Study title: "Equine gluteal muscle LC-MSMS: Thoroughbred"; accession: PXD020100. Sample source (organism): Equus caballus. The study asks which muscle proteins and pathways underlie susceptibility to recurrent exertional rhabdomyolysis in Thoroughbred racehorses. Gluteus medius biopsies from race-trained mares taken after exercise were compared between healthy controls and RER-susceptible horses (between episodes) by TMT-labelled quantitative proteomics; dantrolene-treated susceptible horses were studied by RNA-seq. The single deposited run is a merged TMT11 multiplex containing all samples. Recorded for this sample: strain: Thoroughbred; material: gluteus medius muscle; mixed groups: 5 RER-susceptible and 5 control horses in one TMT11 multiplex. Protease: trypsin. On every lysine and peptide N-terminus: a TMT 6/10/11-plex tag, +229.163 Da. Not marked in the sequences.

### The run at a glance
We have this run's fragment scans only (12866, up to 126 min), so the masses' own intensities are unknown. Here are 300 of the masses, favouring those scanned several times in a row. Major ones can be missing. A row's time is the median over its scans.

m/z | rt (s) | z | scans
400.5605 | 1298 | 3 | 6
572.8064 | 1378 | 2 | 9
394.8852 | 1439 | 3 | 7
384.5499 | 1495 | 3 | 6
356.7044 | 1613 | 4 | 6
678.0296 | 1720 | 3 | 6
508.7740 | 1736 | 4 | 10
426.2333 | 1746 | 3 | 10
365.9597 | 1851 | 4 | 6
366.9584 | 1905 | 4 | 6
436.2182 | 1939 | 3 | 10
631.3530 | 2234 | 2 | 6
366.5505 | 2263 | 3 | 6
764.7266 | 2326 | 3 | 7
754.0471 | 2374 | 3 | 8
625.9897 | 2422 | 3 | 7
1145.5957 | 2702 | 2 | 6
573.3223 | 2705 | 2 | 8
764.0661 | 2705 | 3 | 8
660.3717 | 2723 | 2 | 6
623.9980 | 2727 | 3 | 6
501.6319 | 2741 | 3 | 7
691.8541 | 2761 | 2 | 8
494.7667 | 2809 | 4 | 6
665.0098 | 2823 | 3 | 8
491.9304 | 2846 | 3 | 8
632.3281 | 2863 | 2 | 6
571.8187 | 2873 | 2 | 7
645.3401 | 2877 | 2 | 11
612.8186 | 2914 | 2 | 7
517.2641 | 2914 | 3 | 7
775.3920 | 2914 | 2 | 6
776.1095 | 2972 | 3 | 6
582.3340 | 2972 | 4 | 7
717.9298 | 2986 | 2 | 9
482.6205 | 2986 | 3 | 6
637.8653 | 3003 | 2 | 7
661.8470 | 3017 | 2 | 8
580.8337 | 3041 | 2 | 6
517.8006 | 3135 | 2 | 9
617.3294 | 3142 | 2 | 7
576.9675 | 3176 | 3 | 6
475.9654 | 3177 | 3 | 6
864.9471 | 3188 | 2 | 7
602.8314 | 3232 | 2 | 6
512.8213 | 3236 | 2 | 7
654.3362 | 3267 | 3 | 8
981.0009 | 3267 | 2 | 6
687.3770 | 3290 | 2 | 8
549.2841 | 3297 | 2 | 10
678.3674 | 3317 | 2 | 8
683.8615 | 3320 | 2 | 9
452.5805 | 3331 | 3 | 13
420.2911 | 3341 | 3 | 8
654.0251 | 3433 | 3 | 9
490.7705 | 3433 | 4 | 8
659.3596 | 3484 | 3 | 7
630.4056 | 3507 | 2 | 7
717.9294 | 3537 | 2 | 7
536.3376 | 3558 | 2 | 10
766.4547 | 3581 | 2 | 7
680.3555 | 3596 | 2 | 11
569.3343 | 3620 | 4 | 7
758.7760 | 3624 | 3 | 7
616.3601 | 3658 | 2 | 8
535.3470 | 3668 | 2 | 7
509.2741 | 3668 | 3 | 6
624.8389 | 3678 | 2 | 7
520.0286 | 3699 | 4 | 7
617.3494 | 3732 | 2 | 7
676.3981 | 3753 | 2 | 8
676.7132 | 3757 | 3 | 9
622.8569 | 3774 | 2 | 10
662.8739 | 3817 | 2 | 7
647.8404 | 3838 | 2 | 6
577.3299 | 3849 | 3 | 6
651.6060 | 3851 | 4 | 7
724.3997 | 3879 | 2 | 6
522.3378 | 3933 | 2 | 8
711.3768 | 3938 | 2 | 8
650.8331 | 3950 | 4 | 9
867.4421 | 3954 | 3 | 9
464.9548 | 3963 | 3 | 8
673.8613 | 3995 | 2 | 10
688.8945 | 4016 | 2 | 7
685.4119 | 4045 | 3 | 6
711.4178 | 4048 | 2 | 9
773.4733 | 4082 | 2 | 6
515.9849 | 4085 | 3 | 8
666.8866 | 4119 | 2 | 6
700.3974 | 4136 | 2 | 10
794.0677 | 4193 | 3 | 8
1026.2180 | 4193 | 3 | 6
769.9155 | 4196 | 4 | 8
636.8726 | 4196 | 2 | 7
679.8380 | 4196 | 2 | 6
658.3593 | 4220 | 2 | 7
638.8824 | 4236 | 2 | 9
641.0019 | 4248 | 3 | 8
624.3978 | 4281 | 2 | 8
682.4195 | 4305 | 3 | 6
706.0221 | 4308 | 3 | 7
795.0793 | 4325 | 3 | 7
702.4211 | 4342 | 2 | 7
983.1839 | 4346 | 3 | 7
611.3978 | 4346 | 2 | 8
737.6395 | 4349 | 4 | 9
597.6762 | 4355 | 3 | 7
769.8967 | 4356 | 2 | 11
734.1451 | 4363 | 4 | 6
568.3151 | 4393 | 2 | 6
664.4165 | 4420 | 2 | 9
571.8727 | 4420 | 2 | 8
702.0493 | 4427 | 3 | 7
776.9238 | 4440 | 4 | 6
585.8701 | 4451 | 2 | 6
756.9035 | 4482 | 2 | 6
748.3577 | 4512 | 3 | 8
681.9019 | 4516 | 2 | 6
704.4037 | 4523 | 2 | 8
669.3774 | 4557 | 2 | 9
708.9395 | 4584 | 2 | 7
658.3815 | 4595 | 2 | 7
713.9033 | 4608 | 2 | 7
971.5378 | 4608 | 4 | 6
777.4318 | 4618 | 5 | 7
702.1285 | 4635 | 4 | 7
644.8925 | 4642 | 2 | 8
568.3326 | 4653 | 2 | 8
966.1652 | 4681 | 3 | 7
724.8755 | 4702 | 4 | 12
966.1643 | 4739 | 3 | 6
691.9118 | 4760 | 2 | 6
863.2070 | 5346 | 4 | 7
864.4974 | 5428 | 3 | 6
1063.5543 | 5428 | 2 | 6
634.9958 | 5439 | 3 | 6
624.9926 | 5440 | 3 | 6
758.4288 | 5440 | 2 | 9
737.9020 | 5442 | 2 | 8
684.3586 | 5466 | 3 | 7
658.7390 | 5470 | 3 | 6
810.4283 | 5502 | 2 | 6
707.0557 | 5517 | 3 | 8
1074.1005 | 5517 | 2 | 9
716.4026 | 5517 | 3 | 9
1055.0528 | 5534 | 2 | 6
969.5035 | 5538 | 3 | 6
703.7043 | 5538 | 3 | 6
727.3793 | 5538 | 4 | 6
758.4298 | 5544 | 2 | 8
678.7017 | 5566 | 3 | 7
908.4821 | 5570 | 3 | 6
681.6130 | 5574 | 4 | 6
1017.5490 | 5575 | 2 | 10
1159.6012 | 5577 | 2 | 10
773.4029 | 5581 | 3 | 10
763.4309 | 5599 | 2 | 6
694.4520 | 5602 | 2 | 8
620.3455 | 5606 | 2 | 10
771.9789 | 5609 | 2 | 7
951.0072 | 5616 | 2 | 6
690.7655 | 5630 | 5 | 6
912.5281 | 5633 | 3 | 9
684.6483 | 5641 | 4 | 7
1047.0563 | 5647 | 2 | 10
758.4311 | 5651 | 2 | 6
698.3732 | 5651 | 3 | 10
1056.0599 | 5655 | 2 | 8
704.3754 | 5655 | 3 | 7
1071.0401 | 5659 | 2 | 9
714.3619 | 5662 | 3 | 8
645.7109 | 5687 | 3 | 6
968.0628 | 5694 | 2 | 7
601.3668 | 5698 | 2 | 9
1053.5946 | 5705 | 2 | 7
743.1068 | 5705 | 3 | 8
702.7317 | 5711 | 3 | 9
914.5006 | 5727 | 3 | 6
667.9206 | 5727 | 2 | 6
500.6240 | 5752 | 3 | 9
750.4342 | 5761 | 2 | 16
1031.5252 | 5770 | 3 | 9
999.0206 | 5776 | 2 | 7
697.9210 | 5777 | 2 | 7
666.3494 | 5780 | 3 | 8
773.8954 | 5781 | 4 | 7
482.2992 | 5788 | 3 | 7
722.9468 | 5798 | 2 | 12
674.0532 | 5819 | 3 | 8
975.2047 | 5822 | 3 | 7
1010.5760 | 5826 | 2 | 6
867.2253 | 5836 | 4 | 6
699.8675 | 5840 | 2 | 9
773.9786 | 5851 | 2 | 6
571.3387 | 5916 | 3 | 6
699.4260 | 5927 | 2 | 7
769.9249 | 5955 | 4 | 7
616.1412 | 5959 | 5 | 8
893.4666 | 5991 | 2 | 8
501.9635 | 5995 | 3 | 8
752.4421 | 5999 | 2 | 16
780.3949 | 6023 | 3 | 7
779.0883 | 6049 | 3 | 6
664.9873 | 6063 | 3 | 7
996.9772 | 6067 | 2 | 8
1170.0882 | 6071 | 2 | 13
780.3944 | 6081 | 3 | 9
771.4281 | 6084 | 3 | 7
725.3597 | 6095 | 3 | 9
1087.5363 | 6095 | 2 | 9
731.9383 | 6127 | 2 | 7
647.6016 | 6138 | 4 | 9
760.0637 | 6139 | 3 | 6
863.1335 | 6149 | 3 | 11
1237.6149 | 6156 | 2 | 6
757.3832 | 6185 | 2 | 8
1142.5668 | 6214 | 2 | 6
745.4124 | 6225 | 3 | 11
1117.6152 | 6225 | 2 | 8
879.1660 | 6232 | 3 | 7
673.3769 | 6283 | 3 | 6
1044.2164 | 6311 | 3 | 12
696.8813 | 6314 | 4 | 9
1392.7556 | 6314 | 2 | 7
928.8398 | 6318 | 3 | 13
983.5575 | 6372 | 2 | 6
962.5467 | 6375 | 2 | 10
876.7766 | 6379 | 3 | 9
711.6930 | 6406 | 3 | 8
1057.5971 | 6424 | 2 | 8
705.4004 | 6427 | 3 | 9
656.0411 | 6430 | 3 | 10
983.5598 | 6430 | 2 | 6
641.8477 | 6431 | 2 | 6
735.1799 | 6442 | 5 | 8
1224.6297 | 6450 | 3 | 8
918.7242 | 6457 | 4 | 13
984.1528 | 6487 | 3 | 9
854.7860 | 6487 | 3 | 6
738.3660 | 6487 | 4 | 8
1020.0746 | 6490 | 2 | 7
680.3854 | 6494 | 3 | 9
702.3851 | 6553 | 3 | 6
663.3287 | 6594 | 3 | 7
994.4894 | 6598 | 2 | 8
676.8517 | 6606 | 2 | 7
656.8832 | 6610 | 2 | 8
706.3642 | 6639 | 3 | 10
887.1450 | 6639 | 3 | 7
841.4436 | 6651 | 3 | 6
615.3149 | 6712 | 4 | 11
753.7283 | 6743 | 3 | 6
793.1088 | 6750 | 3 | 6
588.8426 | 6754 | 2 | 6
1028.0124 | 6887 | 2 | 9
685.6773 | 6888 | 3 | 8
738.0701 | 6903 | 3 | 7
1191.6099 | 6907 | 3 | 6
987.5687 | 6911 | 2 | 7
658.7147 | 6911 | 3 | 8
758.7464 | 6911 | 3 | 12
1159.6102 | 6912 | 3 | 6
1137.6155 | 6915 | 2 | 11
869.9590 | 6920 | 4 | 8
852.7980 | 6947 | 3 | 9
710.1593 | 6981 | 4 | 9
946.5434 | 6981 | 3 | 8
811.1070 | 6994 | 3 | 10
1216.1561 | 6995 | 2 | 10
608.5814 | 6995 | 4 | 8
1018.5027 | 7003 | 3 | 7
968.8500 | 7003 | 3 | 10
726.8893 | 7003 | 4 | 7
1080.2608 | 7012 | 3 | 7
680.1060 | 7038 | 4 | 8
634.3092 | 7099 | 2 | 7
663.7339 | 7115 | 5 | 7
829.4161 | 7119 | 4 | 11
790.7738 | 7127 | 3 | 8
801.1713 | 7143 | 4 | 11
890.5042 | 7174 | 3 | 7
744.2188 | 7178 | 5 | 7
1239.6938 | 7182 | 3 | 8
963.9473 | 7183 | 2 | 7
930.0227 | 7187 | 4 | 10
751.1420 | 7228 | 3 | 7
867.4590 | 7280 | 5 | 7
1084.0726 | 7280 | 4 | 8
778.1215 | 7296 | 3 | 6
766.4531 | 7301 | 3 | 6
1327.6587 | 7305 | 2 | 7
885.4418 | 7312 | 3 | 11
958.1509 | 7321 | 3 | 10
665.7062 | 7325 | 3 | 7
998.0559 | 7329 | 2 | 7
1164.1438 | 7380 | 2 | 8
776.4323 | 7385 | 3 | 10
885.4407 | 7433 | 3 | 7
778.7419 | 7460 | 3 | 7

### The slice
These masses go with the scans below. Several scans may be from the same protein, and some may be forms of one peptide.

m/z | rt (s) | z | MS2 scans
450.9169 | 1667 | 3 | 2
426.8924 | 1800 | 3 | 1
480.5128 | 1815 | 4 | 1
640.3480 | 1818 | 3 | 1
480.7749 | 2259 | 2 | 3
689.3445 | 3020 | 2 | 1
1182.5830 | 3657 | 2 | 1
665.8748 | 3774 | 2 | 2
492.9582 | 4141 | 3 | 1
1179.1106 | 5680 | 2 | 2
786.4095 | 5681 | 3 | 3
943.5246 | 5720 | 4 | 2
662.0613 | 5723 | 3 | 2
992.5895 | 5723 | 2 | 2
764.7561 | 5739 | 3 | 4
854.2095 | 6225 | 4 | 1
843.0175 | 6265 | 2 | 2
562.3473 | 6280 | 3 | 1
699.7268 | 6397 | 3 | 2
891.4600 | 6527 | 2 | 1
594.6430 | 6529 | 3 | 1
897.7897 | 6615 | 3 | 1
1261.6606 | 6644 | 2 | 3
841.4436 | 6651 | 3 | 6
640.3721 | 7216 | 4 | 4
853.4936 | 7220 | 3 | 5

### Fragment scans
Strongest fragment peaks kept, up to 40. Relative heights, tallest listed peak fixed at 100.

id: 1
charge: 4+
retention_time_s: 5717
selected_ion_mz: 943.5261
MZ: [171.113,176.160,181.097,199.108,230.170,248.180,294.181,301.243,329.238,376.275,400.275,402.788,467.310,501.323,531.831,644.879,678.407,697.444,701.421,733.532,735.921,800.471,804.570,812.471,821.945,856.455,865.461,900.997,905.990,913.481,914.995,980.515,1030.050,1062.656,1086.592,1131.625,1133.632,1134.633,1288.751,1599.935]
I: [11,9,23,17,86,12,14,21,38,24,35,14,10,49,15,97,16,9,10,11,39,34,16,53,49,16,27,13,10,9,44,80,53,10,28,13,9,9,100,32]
Suggested sequence: VATPVDWKDGDSVMVLPTIPEEEAKK (prob. 99%)
Peak identities: 1288.751: y7; 644.879: y7^2; 230.170: tag ion; 980.515: b14^2; 1030.050: b15^2; 812.471: b6; 821.945: b11^2; 501.323: b3; 914.995: b13^2; 735.921: b9^2; 329.238: b1; 400.275: b2; 800.471: y10^2; 1599.935: y10; 1086.592: b16^2; 865.461: b12^2; 376.275: y1; 181.097: internal-TP-H2O; 301.243: a1; 199.108: internal-TP; 804.570: y3; 856.455: b12-H2O^2; 678.407: b8^2; 531.831: y5^2; 402.788: y3^2; 171.113: internal-TP-CO; 733.532: y2; 905.990: b13-H2O^2; 467.310: y4^2; 701.421: y8^2; 1062.656: y5; 913.481: internal-PEEEAK; 697.444: b5

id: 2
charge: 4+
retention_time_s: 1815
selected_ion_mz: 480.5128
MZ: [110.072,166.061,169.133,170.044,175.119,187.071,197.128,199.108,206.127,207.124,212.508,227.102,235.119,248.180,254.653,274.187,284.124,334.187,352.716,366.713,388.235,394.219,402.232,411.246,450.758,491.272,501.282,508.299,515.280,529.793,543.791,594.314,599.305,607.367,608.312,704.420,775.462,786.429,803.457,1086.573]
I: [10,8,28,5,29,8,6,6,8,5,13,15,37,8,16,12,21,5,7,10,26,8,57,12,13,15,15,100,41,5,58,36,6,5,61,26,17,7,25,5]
Suggested sequence: RATSSAPEGEPVPHVR (prob. 99%)
Peak identities: 508.299: y4; 608.312: b10^2; 543.791: b9^2; 402.232: b6^2; 515.280: b8^2; 235.119: internal-PH; 594.314: y11^2; 175.119: y1; 169.133: internal-PV-CO; 704.420: y6; 803.457: b6; 284.124: internal-PEG; 775.462: a6; 254.653: y4^2; 491.272: y4-NH3; 227.102: internal-PE; 450.758: b7^2; 274.187: y2; 411.246: y3; 110.072: imm(H); 366.713: b5^2; 206.127: y3^2; 394.219: y3-NH3; 187.071: internal-EG; 786.429: b6-NH3; 352.716: y6^2; 199.108: internal-PE-CO; 197.128: internal-PV; 599.305: b10-H2O^2; 334.187: internal-VPH; 1086.573: b9; 207.124: internal-PH-CO; 607.367: y5

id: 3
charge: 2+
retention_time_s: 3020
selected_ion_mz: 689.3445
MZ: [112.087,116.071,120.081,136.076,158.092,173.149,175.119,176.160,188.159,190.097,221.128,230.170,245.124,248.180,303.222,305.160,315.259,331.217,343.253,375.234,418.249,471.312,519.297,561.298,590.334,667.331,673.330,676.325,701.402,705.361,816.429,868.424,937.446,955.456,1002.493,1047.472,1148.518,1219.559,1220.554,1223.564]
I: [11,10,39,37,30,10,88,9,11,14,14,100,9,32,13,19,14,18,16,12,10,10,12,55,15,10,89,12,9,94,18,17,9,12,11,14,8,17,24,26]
Suggested sequence: TSTADYSTFR (prob. 99%)
Peak identities: 230.170: tag ion; 705.361: b5; 673.330: y5; 175.119: y1; 120.081: imm(F); 136.076: imm(Y); 158.092: y1-NH3; 305.160: y2-NH3; 331.217: b1; 868.424: b6; 590.334: b4; 1047.472: y9; 303.222: a1; 955.456: b7; 519.297: b3; 112.087: imm(R-NH3); 418.249: b2; 937.446: b7-H2O

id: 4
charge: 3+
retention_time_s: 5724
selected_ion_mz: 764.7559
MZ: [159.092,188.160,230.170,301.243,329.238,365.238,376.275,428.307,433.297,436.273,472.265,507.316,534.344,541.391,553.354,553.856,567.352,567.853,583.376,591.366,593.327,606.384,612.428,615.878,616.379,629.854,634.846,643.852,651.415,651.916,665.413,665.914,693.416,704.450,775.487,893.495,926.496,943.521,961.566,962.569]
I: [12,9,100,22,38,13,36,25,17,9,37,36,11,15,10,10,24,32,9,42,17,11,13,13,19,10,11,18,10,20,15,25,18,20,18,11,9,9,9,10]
Suggested sequence: TIRPMDIETIEASVMK (prob. 99%)
Peak identities: 230.170: tag ion; 472.265: b6^2; 376.275: y1; 507.316: y2; 693.416: y4; 643.852: b9^2; 593.327: b8^2; 634.846: b9-H2O^2; 893.495: y6; 606.384: y3; 583.376: b3-NH3; 926.496: b6-NH3; 943.521: b6

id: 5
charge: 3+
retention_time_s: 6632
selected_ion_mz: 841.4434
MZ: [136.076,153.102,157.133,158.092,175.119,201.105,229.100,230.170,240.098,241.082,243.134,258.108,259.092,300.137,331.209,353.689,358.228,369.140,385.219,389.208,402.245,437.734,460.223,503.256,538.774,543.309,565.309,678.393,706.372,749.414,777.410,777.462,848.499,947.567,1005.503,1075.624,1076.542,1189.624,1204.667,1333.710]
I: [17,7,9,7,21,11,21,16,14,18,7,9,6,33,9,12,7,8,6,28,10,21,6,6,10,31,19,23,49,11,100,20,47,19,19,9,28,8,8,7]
Suggested sequence: QGQYAPMAIEEQVAVIYAGVR (prob. 99%)
Peak identities: 777.410: b5; 706.372: b4; 848.499: y8; 300.137: internal-APM; 543.309: b3; 1076.542: b8; 678.393: y6; 229.100: internal-PM; 175.119: y1; 777.462: y7; 1005.503: b7; 565.309: y5; 947.567: y9; 241.082: internal-EE-H2O; 136.076: imm(Y); 230.170: tag ion; 240.098: internal-EQ-H2O; 201.105: internal-PM-CO; 749.414: a5; 402.245: y4; 1075.624: y10; 258.108: internal-EQ; 331.209: y3; 1189.624: b9; 1204.667: y11; 243.134: internal-IE; 358.228: b1; 1333.710: y12; 158.092: y1-NH3; 259.092: internal-EE; 385.219: y4-NH3

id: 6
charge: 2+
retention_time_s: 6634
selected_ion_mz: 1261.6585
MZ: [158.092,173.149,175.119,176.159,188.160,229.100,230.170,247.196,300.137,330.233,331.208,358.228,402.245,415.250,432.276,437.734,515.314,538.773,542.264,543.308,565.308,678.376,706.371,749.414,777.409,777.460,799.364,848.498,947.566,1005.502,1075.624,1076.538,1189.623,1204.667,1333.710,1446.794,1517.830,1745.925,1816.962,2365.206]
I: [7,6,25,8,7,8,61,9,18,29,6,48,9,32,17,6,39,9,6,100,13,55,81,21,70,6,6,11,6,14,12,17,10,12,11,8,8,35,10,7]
The same neutral mass as scan 5, in a different charge state and at about the same time. Recurring here: that scan's y4, y5, y7, y8, y9, y10, y11 and y12.
Suggested sequence: QGQYAPMAIEEQVAVIYAGVR (prob. 99%)
Peak identities: 543.308: b3; 706.371: b4; 777.409: b5; 230.170: tag ion; 678.376: a4; 358.228: b1; 515.314: a3; 1745.925: y16; 415.250: b2; 330.233: a1; 175.119: y1; 749.414: a5; 300.137: internal-APM; 1076.538: b8; 1005.502: b7; 565.308: y5; 1204.667: y11; 1075.624: y10; 1333.710: y12; 848.498: y8; 1816.962: y17; 1189.623: b9; 402.245: y4; 1517.830: y14; 229.100: internal-PM; 1446.794: y13; 158.092: y1-NH3; 777.460: y7; 331.208: y3; 947.566: y9; 542.264: internal-PMAIE

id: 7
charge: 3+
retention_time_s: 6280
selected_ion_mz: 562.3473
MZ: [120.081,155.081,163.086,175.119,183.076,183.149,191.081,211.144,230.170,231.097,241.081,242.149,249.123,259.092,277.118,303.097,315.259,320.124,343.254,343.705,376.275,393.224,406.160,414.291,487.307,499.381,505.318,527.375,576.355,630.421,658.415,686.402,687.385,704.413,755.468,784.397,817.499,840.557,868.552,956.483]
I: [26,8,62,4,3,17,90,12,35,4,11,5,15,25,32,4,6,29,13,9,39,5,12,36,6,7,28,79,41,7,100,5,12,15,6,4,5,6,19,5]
Suggested sequence: IALMPLLQAEK (prob. 99%)
Peak identities: 658.415: b4; 527.375: b3; 576.355: y3; 376.275: y1; 414.291: b2; 230.170: tag ion; 505.318: y2; 868.552: b6; 183.149: internal-PL-CO; 704.413: y4; 343.254: b1; 687.385: y4-NH3; 211.144: internal-PL; 343.705: y4-H2O^2; 499.381: a3; 630.421: a4; 487.307: y2-H2O; 840.557: a6; 755.468: b5; 315.259: a1; 817.499: y5; 686.402: y4-H2O; 242.149: internal-LQ

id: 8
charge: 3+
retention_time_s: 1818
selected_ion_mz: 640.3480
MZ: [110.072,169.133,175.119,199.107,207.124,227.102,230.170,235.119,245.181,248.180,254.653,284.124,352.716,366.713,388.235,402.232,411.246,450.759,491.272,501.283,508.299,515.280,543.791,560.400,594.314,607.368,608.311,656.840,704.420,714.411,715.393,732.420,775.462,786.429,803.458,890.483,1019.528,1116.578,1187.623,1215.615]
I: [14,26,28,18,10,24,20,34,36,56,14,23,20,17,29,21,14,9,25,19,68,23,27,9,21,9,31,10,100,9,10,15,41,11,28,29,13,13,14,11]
The same neutral mass as scan 2, in a different charge state and at about the same time. Shared peaks include scan 2's y1, y3, y4, y4^2, y5, y6, y6^2 and y11^2.
Suggested sequence: RATSSAPEGEPVPHVR (prob. 99%)
Peak identities: 704.420: y6; 508.299: y4; 775.462: a6; 235.119: internal-PH; 608.311: b10^2; 890.483: y8; 175.119: y1; 803.458: b6; 543.791: b9^2; 491.272: y4-NH3; 227.102: internal-PE; 515.280: b8^2; 284.124: internal-PEG; 594.314: y11^2; 402.232: b6^2; 230.170: tag ion; 352.716: y6^2; 199.107: internal-PE-CO; 366.713: b5^2; 732.420: b5; 110.072: imm(H); 411.246: y3; 254.653: y4^2; 1187.623: y11; 1116.578: y10; 1019.528: y9; 1215.615: b10; 786.429: b6-NH3; 207.124: internal-PH-CO; 656.840: b11^2; 715.393: b5-NH3; 450.759: b7^2; 714.411: b5-H2O; 607.368: y5

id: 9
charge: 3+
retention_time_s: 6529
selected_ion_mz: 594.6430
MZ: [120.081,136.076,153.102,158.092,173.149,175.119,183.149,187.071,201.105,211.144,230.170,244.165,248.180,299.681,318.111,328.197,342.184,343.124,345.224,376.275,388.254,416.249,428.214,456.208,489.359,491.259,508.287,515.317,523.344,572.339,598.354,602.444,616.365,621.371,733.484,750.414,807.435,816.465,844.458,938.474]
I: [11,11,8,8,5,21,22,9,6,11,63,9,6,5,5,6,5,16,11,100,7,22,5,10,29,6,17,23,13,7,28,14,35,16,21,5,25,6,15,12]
Suggested sequence: WVTPMMGELYGLR (prob. 99%)
Peak identities: 230.170: tag ion; 616.365: b3; 598.354: b3-H2O; 807.435: y7; 515.317: b2; 416.249: b1; 175.119: y1; 508.287: y4; 621.371: y5; 844.458: b5; 938.474: y8; 136.076: imm(Y); 345.224: y3; 187.071: internal-GE; 158.092: y1-NH3; 388.254: a1; 328.197: y3-NH3; 816.465: a5; 491.259: y4-NH3; 318.111: internal-MGE; 750.414: y6

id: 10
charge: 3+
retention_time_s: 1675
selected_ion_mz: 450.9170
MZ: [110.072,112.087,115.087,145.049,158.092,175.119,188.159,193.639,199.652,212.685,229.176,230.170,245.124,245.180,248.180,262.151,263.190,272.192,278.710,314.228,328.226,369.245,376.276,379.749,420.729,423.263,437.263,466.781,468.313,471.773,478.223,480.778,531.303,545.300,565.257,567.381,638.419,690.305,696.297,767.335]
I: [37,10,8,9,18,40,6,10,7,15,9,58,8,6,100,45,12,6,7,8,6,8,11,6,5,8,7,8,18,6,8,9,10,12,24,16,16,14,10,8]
Suggested sequence: RVVAMSSESR (prob. 99%)
Peak identities: 230.170: tag ion; 262.151: y2; 175.119: y1; 565.257: y5; 468.313: b2-NH3; 158.092: y1-NH3; 638.419: b4-NH3; 567.381: b3-NH3; 545.300: b8^2; 112.087: imm(R-NH3); 696.297: y6; 193.639: b1^2; 480.778: b7^2; 478.223: y4; 245.124: y2-NH3; 767.335: y7; 437.263: b6^2; 471.773: b7-H2O^2; 328.226: b4^2

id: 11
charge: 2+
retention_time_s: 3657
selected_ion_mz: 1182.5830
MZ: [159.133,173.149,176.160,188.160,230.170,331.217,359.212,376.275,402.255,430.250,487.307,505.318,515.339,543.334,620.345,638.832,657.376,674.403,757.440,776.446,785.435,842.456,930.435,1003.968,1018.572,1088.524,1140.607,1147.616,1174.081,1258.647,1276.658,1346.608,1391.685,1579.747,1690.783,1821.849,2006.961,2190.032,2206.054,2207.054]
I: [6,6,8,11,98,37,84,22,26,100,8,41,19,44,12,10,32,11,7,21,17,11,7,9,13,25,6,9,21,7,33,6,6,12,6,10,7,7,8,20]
Suggested sequence: EAINQGMDEELERDEK (prob. 99%)
Peak identities: 430.250: b2; 230.170: tag ion; 359.212: b1; 543.334: b3; 505.318: y2; 331.217: a1; 1276.658: y8; 657.376: b4; 402.255: a2; 1088.524: b8; 376.275: y1; 1174.081: parent-NH3^2; 776.446: y4; 515.339: a3; 785.435: b5; 1018.572: y6; 1579.747: y11; 620.345: y3; 842.456: b6; 638.832: y8^2; 1821.849: y13; 1147.616: y7; 487.307: y2-H2O; 930.435: b14^2; 757.440: a5; 1258.647: y8-H2O; 1346.608: b10; 1391.685: y9; 1690.783: y12-NH3

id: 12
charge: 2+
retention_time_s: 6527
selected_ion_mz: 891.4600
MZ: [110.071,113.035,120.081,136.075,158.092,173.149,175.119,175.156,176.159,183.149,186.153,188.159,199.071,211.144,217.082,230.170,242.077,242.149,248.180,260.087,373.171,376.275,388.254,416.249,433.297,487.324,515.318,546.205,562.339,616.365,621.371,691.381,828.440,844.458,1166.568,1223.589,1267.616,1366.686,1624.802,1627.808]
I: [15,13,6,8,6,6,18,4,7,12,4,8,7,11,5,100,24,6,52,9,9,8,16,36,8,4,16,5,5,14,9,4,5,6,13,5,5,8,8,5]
Same neutral mass as scan 9, at another charge and at about the same time. Shared peaks include that scan's b1, b2, b3, b5, y1 and y5.
Suggested sequence: WVTPMMGELYGLR (prob. 99%)
Peak identities: 230.170: tag ion; 416.249: b1; 175.119: y1; 515.318: b2; 388.254: a1; 616.365: b3; 1166.568: y10; 621.371: y5; 136.075: imm(Y); 1366.686: y12; 158.092: y1-NH3; 844.458: b5; 546.205: internal-PMMGE; 1267.616: y11; 487.324: a2

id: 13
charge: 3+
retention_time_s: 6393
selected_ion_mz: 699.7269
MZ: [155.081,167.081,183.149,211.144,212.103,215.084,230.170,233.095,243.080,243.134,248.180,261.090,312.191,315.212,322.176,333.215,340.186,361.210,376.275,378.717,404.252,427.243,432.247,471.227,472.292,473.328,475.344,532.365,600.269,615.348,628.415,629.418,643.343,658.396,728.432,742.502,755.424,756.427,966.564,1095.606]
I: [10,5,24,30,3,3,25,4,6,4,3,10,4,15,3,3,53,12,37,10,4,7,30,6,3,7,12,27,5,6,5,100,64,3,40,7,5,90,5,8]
Suggested sequence: EPGSPRLTEVSPELK (prob. 35%) / GFRHSSSLAQHQRK (prob. 10%)
More than one sequence is compatible with the scan.
Peak identities for the first candidate: 376.275: y1; 230.170: tag ion; 427.243: b6^2; 966.564: b7

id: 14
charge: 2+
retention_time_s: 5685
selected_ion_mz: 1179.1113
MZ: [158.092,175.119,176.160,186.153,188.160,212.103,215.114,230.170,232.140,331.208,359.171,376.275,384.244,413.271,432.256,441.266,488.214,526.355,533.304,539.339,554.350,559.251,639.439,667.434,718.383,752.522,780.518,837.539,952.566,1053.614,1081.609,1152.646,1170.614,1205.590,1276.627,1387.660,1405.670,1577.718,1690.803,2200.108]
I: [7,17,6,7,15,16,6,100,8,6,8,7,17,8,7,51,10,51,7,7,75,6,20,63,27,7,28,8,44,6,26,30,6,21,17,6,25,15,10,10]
Suggested sequence: PGGLLLGDEAPNFEANTTVGR (prob. 99%)
Peak identities: 230.170: tag ion; 554.350: b4; 667.434: b5; 441.266: b3; 526.355: a4; 952.566: b8; 1152.646: b10; 780.518: b6; 718.383: y7; 1081.609: b9; 1405.670: y13; 1205.590: y11; 639.439: a5; 175.119: y1; 384.244: b2; 1276.627: y12; 212.103: internal-PN; 1577.718: y15; 1690.803: y16; 488.214: internal-PNFE; 413.271: a3; 359.171: internal-PNF; 232.140: y2; 837.539: b7; 432.256: y4; 158.092: y1-NH3; 533.304: y5; 752.522: a6; 1053.614: a9; 1170.614: parent-NH3^2; 559.251: internal-PNFEA; 215.114: y2-NH3; 331.208: y3; 1387.660: y13-H2O

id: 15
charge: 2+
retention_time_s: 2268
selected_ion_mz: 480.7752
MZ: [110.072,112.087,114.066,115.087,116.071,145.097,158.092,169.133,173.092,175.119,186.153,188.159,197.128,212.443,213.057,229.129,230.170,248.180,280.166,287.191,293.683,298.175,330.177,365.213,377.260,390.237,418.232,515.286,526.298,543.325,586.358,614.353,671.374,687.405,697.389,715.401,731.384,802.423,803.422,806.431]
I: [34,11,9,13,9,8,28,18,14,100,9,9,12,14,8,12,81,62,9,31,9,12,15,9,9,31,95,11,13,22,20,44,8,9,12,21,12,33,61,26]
Suggested sequence: GMPVTAR (prob. 99%)
Peak identities: 175.119: y1; 418.232: b2; 230.170: tag ion; 614.353: b4; 287.191: b1; 390.237: a2; 158.092: y1-NH3; 543.325: y5; 715.401: b5; 586.358: a4; 169.133: internal-PV-CO; 330.177: y3-NH3; 173.092: internal-TA; 526.298: y5-NH3; 697.389: b5-H2O; 197.128: internal-PV; 298.175: internal-PVT; 229.129: y2-NH3; 515.286: b3; 112.087: imm(R-NH3); 687.405: a5; 280.166: internal-PVT-H2O; 145.097: internal-TA-CO

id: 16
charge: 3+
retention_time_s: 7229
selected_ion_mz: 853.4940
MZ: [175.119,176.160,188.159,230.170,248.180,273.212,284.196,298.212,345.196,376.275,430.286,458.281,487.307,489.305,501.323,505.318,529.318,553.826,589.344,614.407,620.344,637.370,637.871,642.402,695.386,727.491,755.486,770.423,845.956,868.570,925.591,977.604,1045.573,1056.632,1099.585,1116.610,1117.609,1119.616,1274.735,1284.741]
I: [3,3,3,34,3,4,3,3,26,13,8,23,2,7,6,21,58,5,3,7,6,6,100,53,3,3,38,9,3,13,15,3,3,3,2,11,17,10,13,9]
Suggested sequence: DLAILLGMLDPAEKDEK (prob. 99%)
Peak identities: 637.871: y7^2; 529.318: b3; 642.402: b4; 755.486: b5; 230.170: tag ion; 345.196: b1; 458.281: b2; 505.318: y2; 925.591: b7; 1274.735: y7; 868.570: b6; 376.275: y1; 770.423: internal-PAEKD; 1284.741: b10; 430.286: a2; 489.305: y4^2; 614.407: a4; 620.344: y3; 501.323: a3; 553.826: y5^2; 1056.632: b8; 977.604: y4; 298.212: internal-LAI; 727.491: a5; 589.344: y6^2; 845.956: y11^2; 284.196: internal-LLG; 695.386: y8^2; 487.307: y2-H2O

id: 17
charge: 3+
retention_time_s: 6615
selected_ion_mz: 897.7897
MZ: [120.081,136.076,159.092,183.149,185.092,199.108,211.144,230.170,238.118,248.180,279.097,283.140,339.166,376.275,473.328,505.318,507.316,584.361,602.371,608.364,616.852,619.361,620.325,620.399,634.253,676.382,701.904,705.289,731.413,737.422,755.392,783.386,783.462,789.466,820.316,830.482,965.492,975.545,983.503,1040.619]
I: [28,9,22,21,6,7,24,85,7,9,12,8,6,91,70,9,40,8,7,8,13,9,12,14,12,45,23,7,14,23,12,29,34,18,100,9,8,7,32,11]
Suggested sequence: EGFGYLSPTGTTEFWLGNEK (prob. 90%)
Peak identities: 376.275: y1; 230.170: tag ion; 676.382: y4; 983.503: b7; 783.386: b5; 120.081: imm(F); 159.092: imm(W); 789.466: y5; 755.392: a5; 620.325: b4; 136.076: imm(Y); 505.318: y2; 619.361: y3; 965.492: b7-H2O; 975.545: y6

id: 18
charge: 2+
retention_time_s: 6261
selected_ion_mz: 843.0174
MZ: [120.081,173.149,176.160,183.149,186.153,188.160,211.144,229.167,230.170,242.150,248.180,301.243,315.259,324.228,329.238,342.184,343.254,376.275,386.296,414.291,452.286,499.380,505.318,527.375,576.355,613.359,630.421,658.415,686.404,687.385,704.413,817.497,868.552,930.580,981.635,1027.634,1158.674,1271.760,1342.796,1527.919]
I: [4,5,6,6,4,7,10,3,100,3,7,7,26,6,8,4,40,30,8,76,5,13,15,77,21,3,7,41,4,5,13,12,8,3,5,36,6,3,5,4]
Same neutral mass as scan 7, at another charge and at about the same time. The peaks in common include scan 7's b3, b4, b6, y1, y2, y3, y4 and y5.
Suggested sequence: IALMPLLQAEK (prob. 99%)
Peak identities: 230.170: tag ion; 527.375: b3; 414.291: b2; 658.415: b4; 343.254: b1; 1027.634: y7; 376.275: y1; 315.259: a1; 576.355: y3; 505.318: y2; 499.380: a3; 704.413: y4; 817.497: y5; 211.144: internal-PL; 868.552: b6; 386.296: a2; 630.421: a4; 183.149: internal-PL-CO; 1158.674: y8; 324.228: internal-PLL; 1342.796: y10; 452.286: internal-PLLQ; 687.385: y4-NH3; 981.635: b7; 686.404: y4-H2O; 342.184: internal-LMP; 1271.760: y9; 930.580: y6; 242.150: internal-LQ

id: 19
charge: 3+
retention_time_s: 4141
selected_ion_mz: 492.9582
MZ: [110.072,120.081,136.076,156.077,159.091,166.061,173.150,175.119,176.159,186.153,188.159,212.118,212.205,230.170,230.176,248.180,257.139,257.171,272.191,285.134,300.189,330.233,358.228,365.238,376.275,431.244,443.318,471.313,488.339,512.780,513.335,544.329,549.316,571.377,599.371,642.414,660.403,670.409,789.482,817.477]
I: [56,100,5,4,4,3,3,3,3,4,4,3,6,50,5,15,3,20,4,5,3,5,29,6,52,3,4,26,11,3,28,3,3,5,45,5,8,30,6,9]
Suggested sequence: QLQAFFHK (prob. 99%)
Peak identities: 120.081: imm(F); 110.072: imm(H); 376.275: y1; 230.170: tag ion; 599.371: b3; 670.409: b4; 358.228: b1; 513.335: y2; 471.313: b2; 257.171: y2^2; 817.477: b5; 660.403: y3; 789.482: a5; 571.377: a3; 330.233: a1; 285.134: internal-FH; 642.414: a4; 443.318: a2; 257.139: internal-FH-CO; 431.244: y5-NH3^2

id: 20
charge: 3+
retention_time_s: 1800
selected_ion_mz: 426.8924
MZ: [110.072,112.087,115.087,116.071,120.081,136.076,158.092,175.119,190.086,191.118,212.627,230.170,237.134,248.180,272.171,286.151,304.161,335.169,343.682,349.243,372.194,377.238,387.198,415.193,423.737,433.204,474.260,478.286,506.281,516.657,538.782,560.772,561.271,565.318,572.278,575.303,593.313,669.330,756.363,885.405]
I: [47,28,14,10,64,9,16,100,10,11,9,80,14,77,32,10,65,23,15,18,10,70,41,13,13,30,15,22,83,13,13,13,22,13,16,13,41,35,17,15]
Suggested sequence: FESPREER (prob. 99%)
Peak identities: 175.119: y1; 506.281: b2; 230.170: tag ion; 377.238: b1; 304.161: y2; 120.081: imm(F); 387.198: y6^2; 593.313: b3; 669.330: y5-NH3; 433.204: y3; 112.087: imm(R-NH3); 335.169: y5-NH3^2; 478.286: a2; 349.243: a1; 756.363: y6-NH3; 572.278: y4-NH3; 158.092: y1-NH3; 343.682: y5^2; 885.405: y7-NH3; 423.737: b5^2; 415.193: y3-H2O; 575.303: b3-H2O; 565.318: a3; 286.151: y2-H2O

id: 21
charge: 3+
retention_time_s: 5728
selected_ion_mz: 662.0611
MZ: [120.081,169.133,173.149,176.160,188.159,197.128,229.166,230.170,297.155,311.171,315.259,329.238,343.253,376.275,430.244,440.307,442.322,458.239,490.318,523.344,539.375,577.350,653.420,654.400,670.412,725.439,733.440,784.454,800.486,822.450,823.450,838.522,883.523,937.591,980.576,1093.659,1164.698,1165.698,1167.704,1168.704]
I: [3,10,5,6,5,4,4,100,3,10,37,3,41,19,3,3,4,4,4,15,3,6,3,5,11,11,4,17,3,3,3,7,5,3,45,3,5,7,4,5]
Suggested sequence: VLPDAIVQSVGVSGGK (prob. 99%)
Peak identities: 230.170: tag ion; 376.275: y1; 725.439: b5; 838.522: b6; 577.350: y4; 654.400: b4; 733.440: y6; 490.318: y3; 442.322: b2; 539.375: b3; 937.591: b7; 329.238: b1

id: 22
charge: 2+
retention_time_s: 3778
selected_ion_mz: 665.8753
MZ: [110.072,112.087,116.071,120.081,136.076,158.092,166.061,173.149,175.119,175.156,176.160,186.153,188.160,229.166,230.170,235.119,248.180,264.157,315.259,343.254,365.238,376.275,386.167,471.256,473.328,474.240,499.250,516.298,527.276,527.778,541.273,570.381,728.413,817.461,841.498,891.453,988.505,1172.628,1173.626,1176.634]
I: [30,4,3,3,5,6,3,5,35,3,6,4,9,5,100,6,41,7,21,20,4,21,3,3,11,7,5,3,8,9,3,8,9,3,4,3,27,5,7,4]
Suggested sequence: LPSSNLVTDR (prob. 99%)
Peak identities: 230.170: tag ion; 175.119: y1; 988.505: y9; 315.259: a1; 343.254: b1; 728.413: b5; 158.092: y1-NH3; 499.250: internal-PSSNL; 841.498: b6; 112.087: imm(R-NH3); 386.167: internal-PSSN; 891.453: y8

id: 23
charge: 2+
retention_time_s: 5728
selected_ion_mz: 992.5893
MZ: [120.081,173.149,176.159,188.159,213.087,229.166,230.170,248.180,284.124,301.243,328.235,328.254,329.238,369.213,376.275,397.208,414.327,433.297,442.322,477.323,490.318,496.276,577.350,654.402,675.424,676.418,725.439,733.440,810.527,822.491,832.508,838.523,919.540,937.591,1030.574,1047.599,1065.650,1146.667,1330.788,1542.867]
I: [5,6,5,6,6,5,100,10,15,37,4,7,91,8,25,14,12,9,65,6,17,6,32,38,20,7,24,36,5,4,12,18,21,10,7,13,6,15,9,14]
Same neutral mass as scan 21, in a different charge state and at about the same time. Shared peaks include scan 21's b4, b5, b6, b7, y1, y3, y4 and y6.
Suggested sequence: VLPDAIVQSVGVSGGK (prob. 99%)
Peak identities: 230.170: tag ion; 329.238: b1; 442.322: b2; 654.402: b4; 301.243: a1; 733.440: y6; 577.350: y4; 376.275: y1; 725.439: b5; 919.540: y8; 838.523: b6; 490.318: y3; 1146.667: y10; 284.124: internal-PDA; 1542.867: y14; 397.208: internal-LPDA; 1047.599: y9; 832.508: y7; 414.327: a2; 937.591: b7; 433.297: y2; 1330.788: y12; 676.418: y5; 1030.574: y9-NH3; 1065.650: b8; 496.276: internal-PDAIV; 213.087: internal-PD; 810.527: a6

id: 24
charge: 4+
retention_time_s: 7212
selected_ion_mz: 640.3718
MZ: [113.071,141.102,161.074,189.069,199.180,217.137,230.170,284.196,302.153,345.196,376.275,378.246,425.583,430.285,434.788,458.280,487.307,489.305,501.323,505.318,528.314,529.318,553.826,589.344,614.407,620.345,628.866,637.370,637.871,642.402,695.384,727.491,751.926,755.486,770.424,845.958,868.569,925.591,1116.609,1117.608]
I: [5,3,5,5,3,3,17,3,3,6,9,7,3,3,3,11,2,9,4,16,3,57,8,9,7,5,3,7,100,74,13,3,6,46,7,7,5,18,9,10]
Same neutral mass as scan 16, in a different charge state and at about the same time. Shared peaks include that scan's y2, y3, y4^2, y5^2, y6^2, y7^2, y8^2 and y11^2.
Suggested sequence: DLAILLGMLDPAEKDEK (prob. 99%)
Peak identities: 637.871: y7^2; 642.402: b4; 529.318: b3; 755.486: b5; 925.591: b7; 230.170: tag ion; 505.318: y2; 695.384: y8^2; 458.280: b2; 489.305: y4^2; 589.344: y6^2; 376.275: y1; 553.826: y5^2; 770.424: internal-PAEKD; 845.958: y11^2; 614.407: a4; 345.196: b1; 751.926: y9^2; 868.569: b6; 189.069: internal-GM; 620.345: y3; 161.074: internal-GM-CO; 501.323: a3; 425.583: y7^3; 628.866: y7-H2O^2; 430.285: a2; 284.196: internal-LLG; 302.153: internal-LGM; 727.491: a5; 487.307: y2-H2O

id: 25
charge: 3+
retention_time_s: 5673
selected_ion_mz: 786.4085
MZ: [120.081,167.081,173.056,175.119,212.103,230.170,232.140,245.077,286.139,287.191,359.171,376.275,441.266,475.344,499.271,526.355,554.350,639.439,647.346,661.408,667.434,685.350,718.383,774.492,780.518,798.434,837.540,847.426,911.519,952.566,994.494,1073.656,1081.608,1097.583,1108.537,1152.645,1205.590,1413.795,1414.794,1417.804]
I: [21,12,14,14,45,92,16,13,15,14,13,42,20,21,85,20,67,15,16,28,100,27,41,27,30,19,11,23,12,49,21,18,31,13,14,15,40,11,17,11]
The same neutral mass as scan 14, at another charge and at about the same time. Recurring here: scan 14's b7, b8, b9, b10, y1, y2, y7 and y11.
Suggested sequence: PGGLLLGDEAPNFEANTTVGR (prob. 98%)
Peak identities: 667.434: b5; 230.170: tag ion; 554.350: b4; 952.566: b8; 212.103: internal-PN; 718.383: y7; 1205.590: y11; 1081.608: b9; 780.518: b6; 847.426: y8; 994.494: y9; 120.081: imm(F); 526.355: a4; 441.266: b3; 647.346: y6; 232.140: y2; 1152.645: b10; 286.139: internal-LGD; 639.439: a5; 175.119: y1; 1108.537: y10; 173.056: internal-GD; 245.077: internal-DE; 359.171: internal-PNF; 837.540: b7
Probably co-isolated: GPDWILGEVK, charge 2, m/z 786.46; its peaks: 376.275: y1; 475.344: y2; 499.271: b3; 661.408: y4; 685.350: b4; 774.492: y5; 798.434: b5; 911.519: b6; 1073.656: y7; 1097.583: b8

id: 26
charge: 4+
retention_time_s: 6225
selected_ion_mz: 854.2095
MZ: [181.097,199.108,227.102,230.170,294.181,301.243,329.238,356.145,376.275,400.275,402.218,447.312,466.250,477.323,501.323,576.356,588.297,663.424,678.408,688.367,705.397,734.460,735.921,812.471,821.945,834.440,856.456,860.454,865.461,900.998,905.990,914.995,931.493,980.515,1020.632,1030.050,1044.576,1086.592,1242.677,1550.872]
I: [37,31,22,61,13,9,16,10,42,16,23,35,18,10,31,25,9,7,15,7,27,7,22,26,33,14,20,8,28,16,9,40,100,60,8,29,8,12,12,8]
Against scan 1, the neutral mass is about 357.27 Da lighter. Recurring here: scan 1's b9^2, b11^2, b12^2, b13^2, b14^2, b15^2, b16^2 and y1. Moved by the same mass, divided by the ion's charge: scan 1's y3 to 447.312 (y2 here), y5 to 705.397 (y4 here), y7 to 931.493 (y6 here), y7^2 to 466.250 (y6^2 here), y10 to 1242.677 (y9 here).
Suggested sequence: VATPVDWKDGDSVMVLPTIPEEEAK (prob. 99%)
Peak identities: 931.493: y6; 230.170: tag ion; 980.515: b14^2; 376.275: y1; 914.995: b13^2; 181.097: internal-TP-H2O; 447.312: y2; 821.945: b11^2; 199.108: internal-TP; 501.323: b3; 1030.050: b15^2; 865.461: b12^2; 705.397: y4; 812.471: b6; 576.356: y3; 735.921: b9^2; 227.102: internal-PE; 856.456: b12-H2O^2; 466.250: y6^2; 329.238: b1; 400.275: b2; 678.408: b8^2; 834.440: y5; 1242.677: y9; 1086.592: b16^2; 356.145: internal-PEE; 905.990: b13-H2O^2; 301.243: a1; 1044.576: y7; 688.367: y4-NH3

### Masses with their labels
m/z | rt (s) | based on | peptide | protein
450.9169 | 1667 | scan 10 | RVVAMSSESR | STBD1
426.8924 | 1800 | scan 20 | FESPREER | STBD1
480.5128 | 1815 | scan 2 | RATSSAPEGEPVPHVR | AIFM1
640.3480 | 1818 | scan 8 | RATSSAPEGEPVPHVR | AIFM1
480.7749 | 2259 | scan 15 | GMPVTAR | PRDX6
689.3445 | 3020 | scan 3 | TSTADYSTFR | FGG
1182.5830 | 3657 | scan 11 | EAINQGMDEELERDEK | PDHB
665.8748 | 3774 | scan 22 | LPSSNLVTDR | STBD1
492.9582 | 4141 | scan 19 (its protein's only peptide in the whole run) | QLQAFFHK | BAAT/Acyl-CoA thioester hydrolase C-terminal domain-containing protein (A0A3Q2HLK6) (rests on one peptide)
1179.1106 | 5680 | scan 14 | PGGLLLGDEAPNFEANTTVGR | PRDX6
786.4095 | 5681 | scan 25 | PGGLLLGDEAPNFEANTTVGR | PRDX6
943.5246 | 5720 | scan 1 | VATPVDWKDGDSVMVLPTIPEEEAKK | PRDX6
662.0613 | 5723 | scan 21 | VLPDAIVQSVGVSGGK | AIFM1
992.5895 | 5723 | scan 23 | VLPDAIVQSVGVSGGK | AIFM1
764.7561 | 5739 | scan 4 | TIRPMDIETIEASVMK | PDHB
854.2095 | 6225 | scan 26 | VATPVDWKDGDSVMVLPTIPEEEAK | PRDX6
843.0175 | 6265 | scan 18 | IALMPLLQAEK | YJEFN3
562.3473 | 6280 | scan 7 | IALMPLLQAEK | YJEFN3
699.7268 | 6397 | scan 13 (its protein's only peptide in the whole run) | EPGSPRLTEVSPELK (only a guess) | SHOX2, if the peptide is right (rests on one peptide)
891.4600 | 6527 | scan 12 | WVTPMMGELYGLR | YJEFN3
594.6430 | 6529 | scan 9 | WVTPMMGELYGLR | YJEFN3
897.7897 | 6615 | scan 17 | EGFGYLSPTGTTEFWLGNEK | FGG
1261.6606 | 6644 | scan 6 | QGQYAPMAIEEQVAVIYAGVR | ATP5F1A
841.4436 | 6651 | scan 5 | QGQYAPMAIEEQVAVIYAGVR | ATP5F1A
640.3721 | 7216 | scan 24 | DLAILLGMLDPAEKDEK | PRDX6
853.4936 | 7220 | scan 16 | DLAILLGMLDPAEKDEK | PRDX6

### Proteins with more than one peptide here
- Scans 1, 14, 15, 16, 24, 25 and 26: 5 peptides of Peroxiredoxin-6 (PRDX6, F7AXI9). These scans cover residues 2-22, 118-141 and 184-209 of its 233 residues.
- Scans 2, 8, 21 and 23: 2 peptides of Apoptosis-inducing factor 1, mitochondrial (AIFM1, F6WXF6). These scans cover residues 112-127 and 363-378 of its 625 residues.
- Scans 3 and 17: 2 peptides of Fibrinogen gamma chain (FGG, F6W2Y1). These scans cover residues 246-265 and 290-299 of its 444 residues.
- Scans 4 and 11: 2 peptides of Pyruvate dehydrogenase E1 component subunit beta (PDHB, A0A9L0THY9). These scans cover residues 35-50 and 268-283 of its 357 residues.
- Scans 7, 9, 12 and 18: 2 peptides of NADH dehydrogenase [ubiquinone] 1 alpha subcomplex subunit 13 (YJEFN3, A0A9L0SXE6). These scans cover residues 69-79 and 116-128 of its 371 residues.
- Scans 10, 20 and 22: 3 peptides of Starch-binding domain-containing protein 1 (STBD1, A0A9L0RI06). These scans cover residues 141-148, 168-177 and 248-257 of its 353 residues.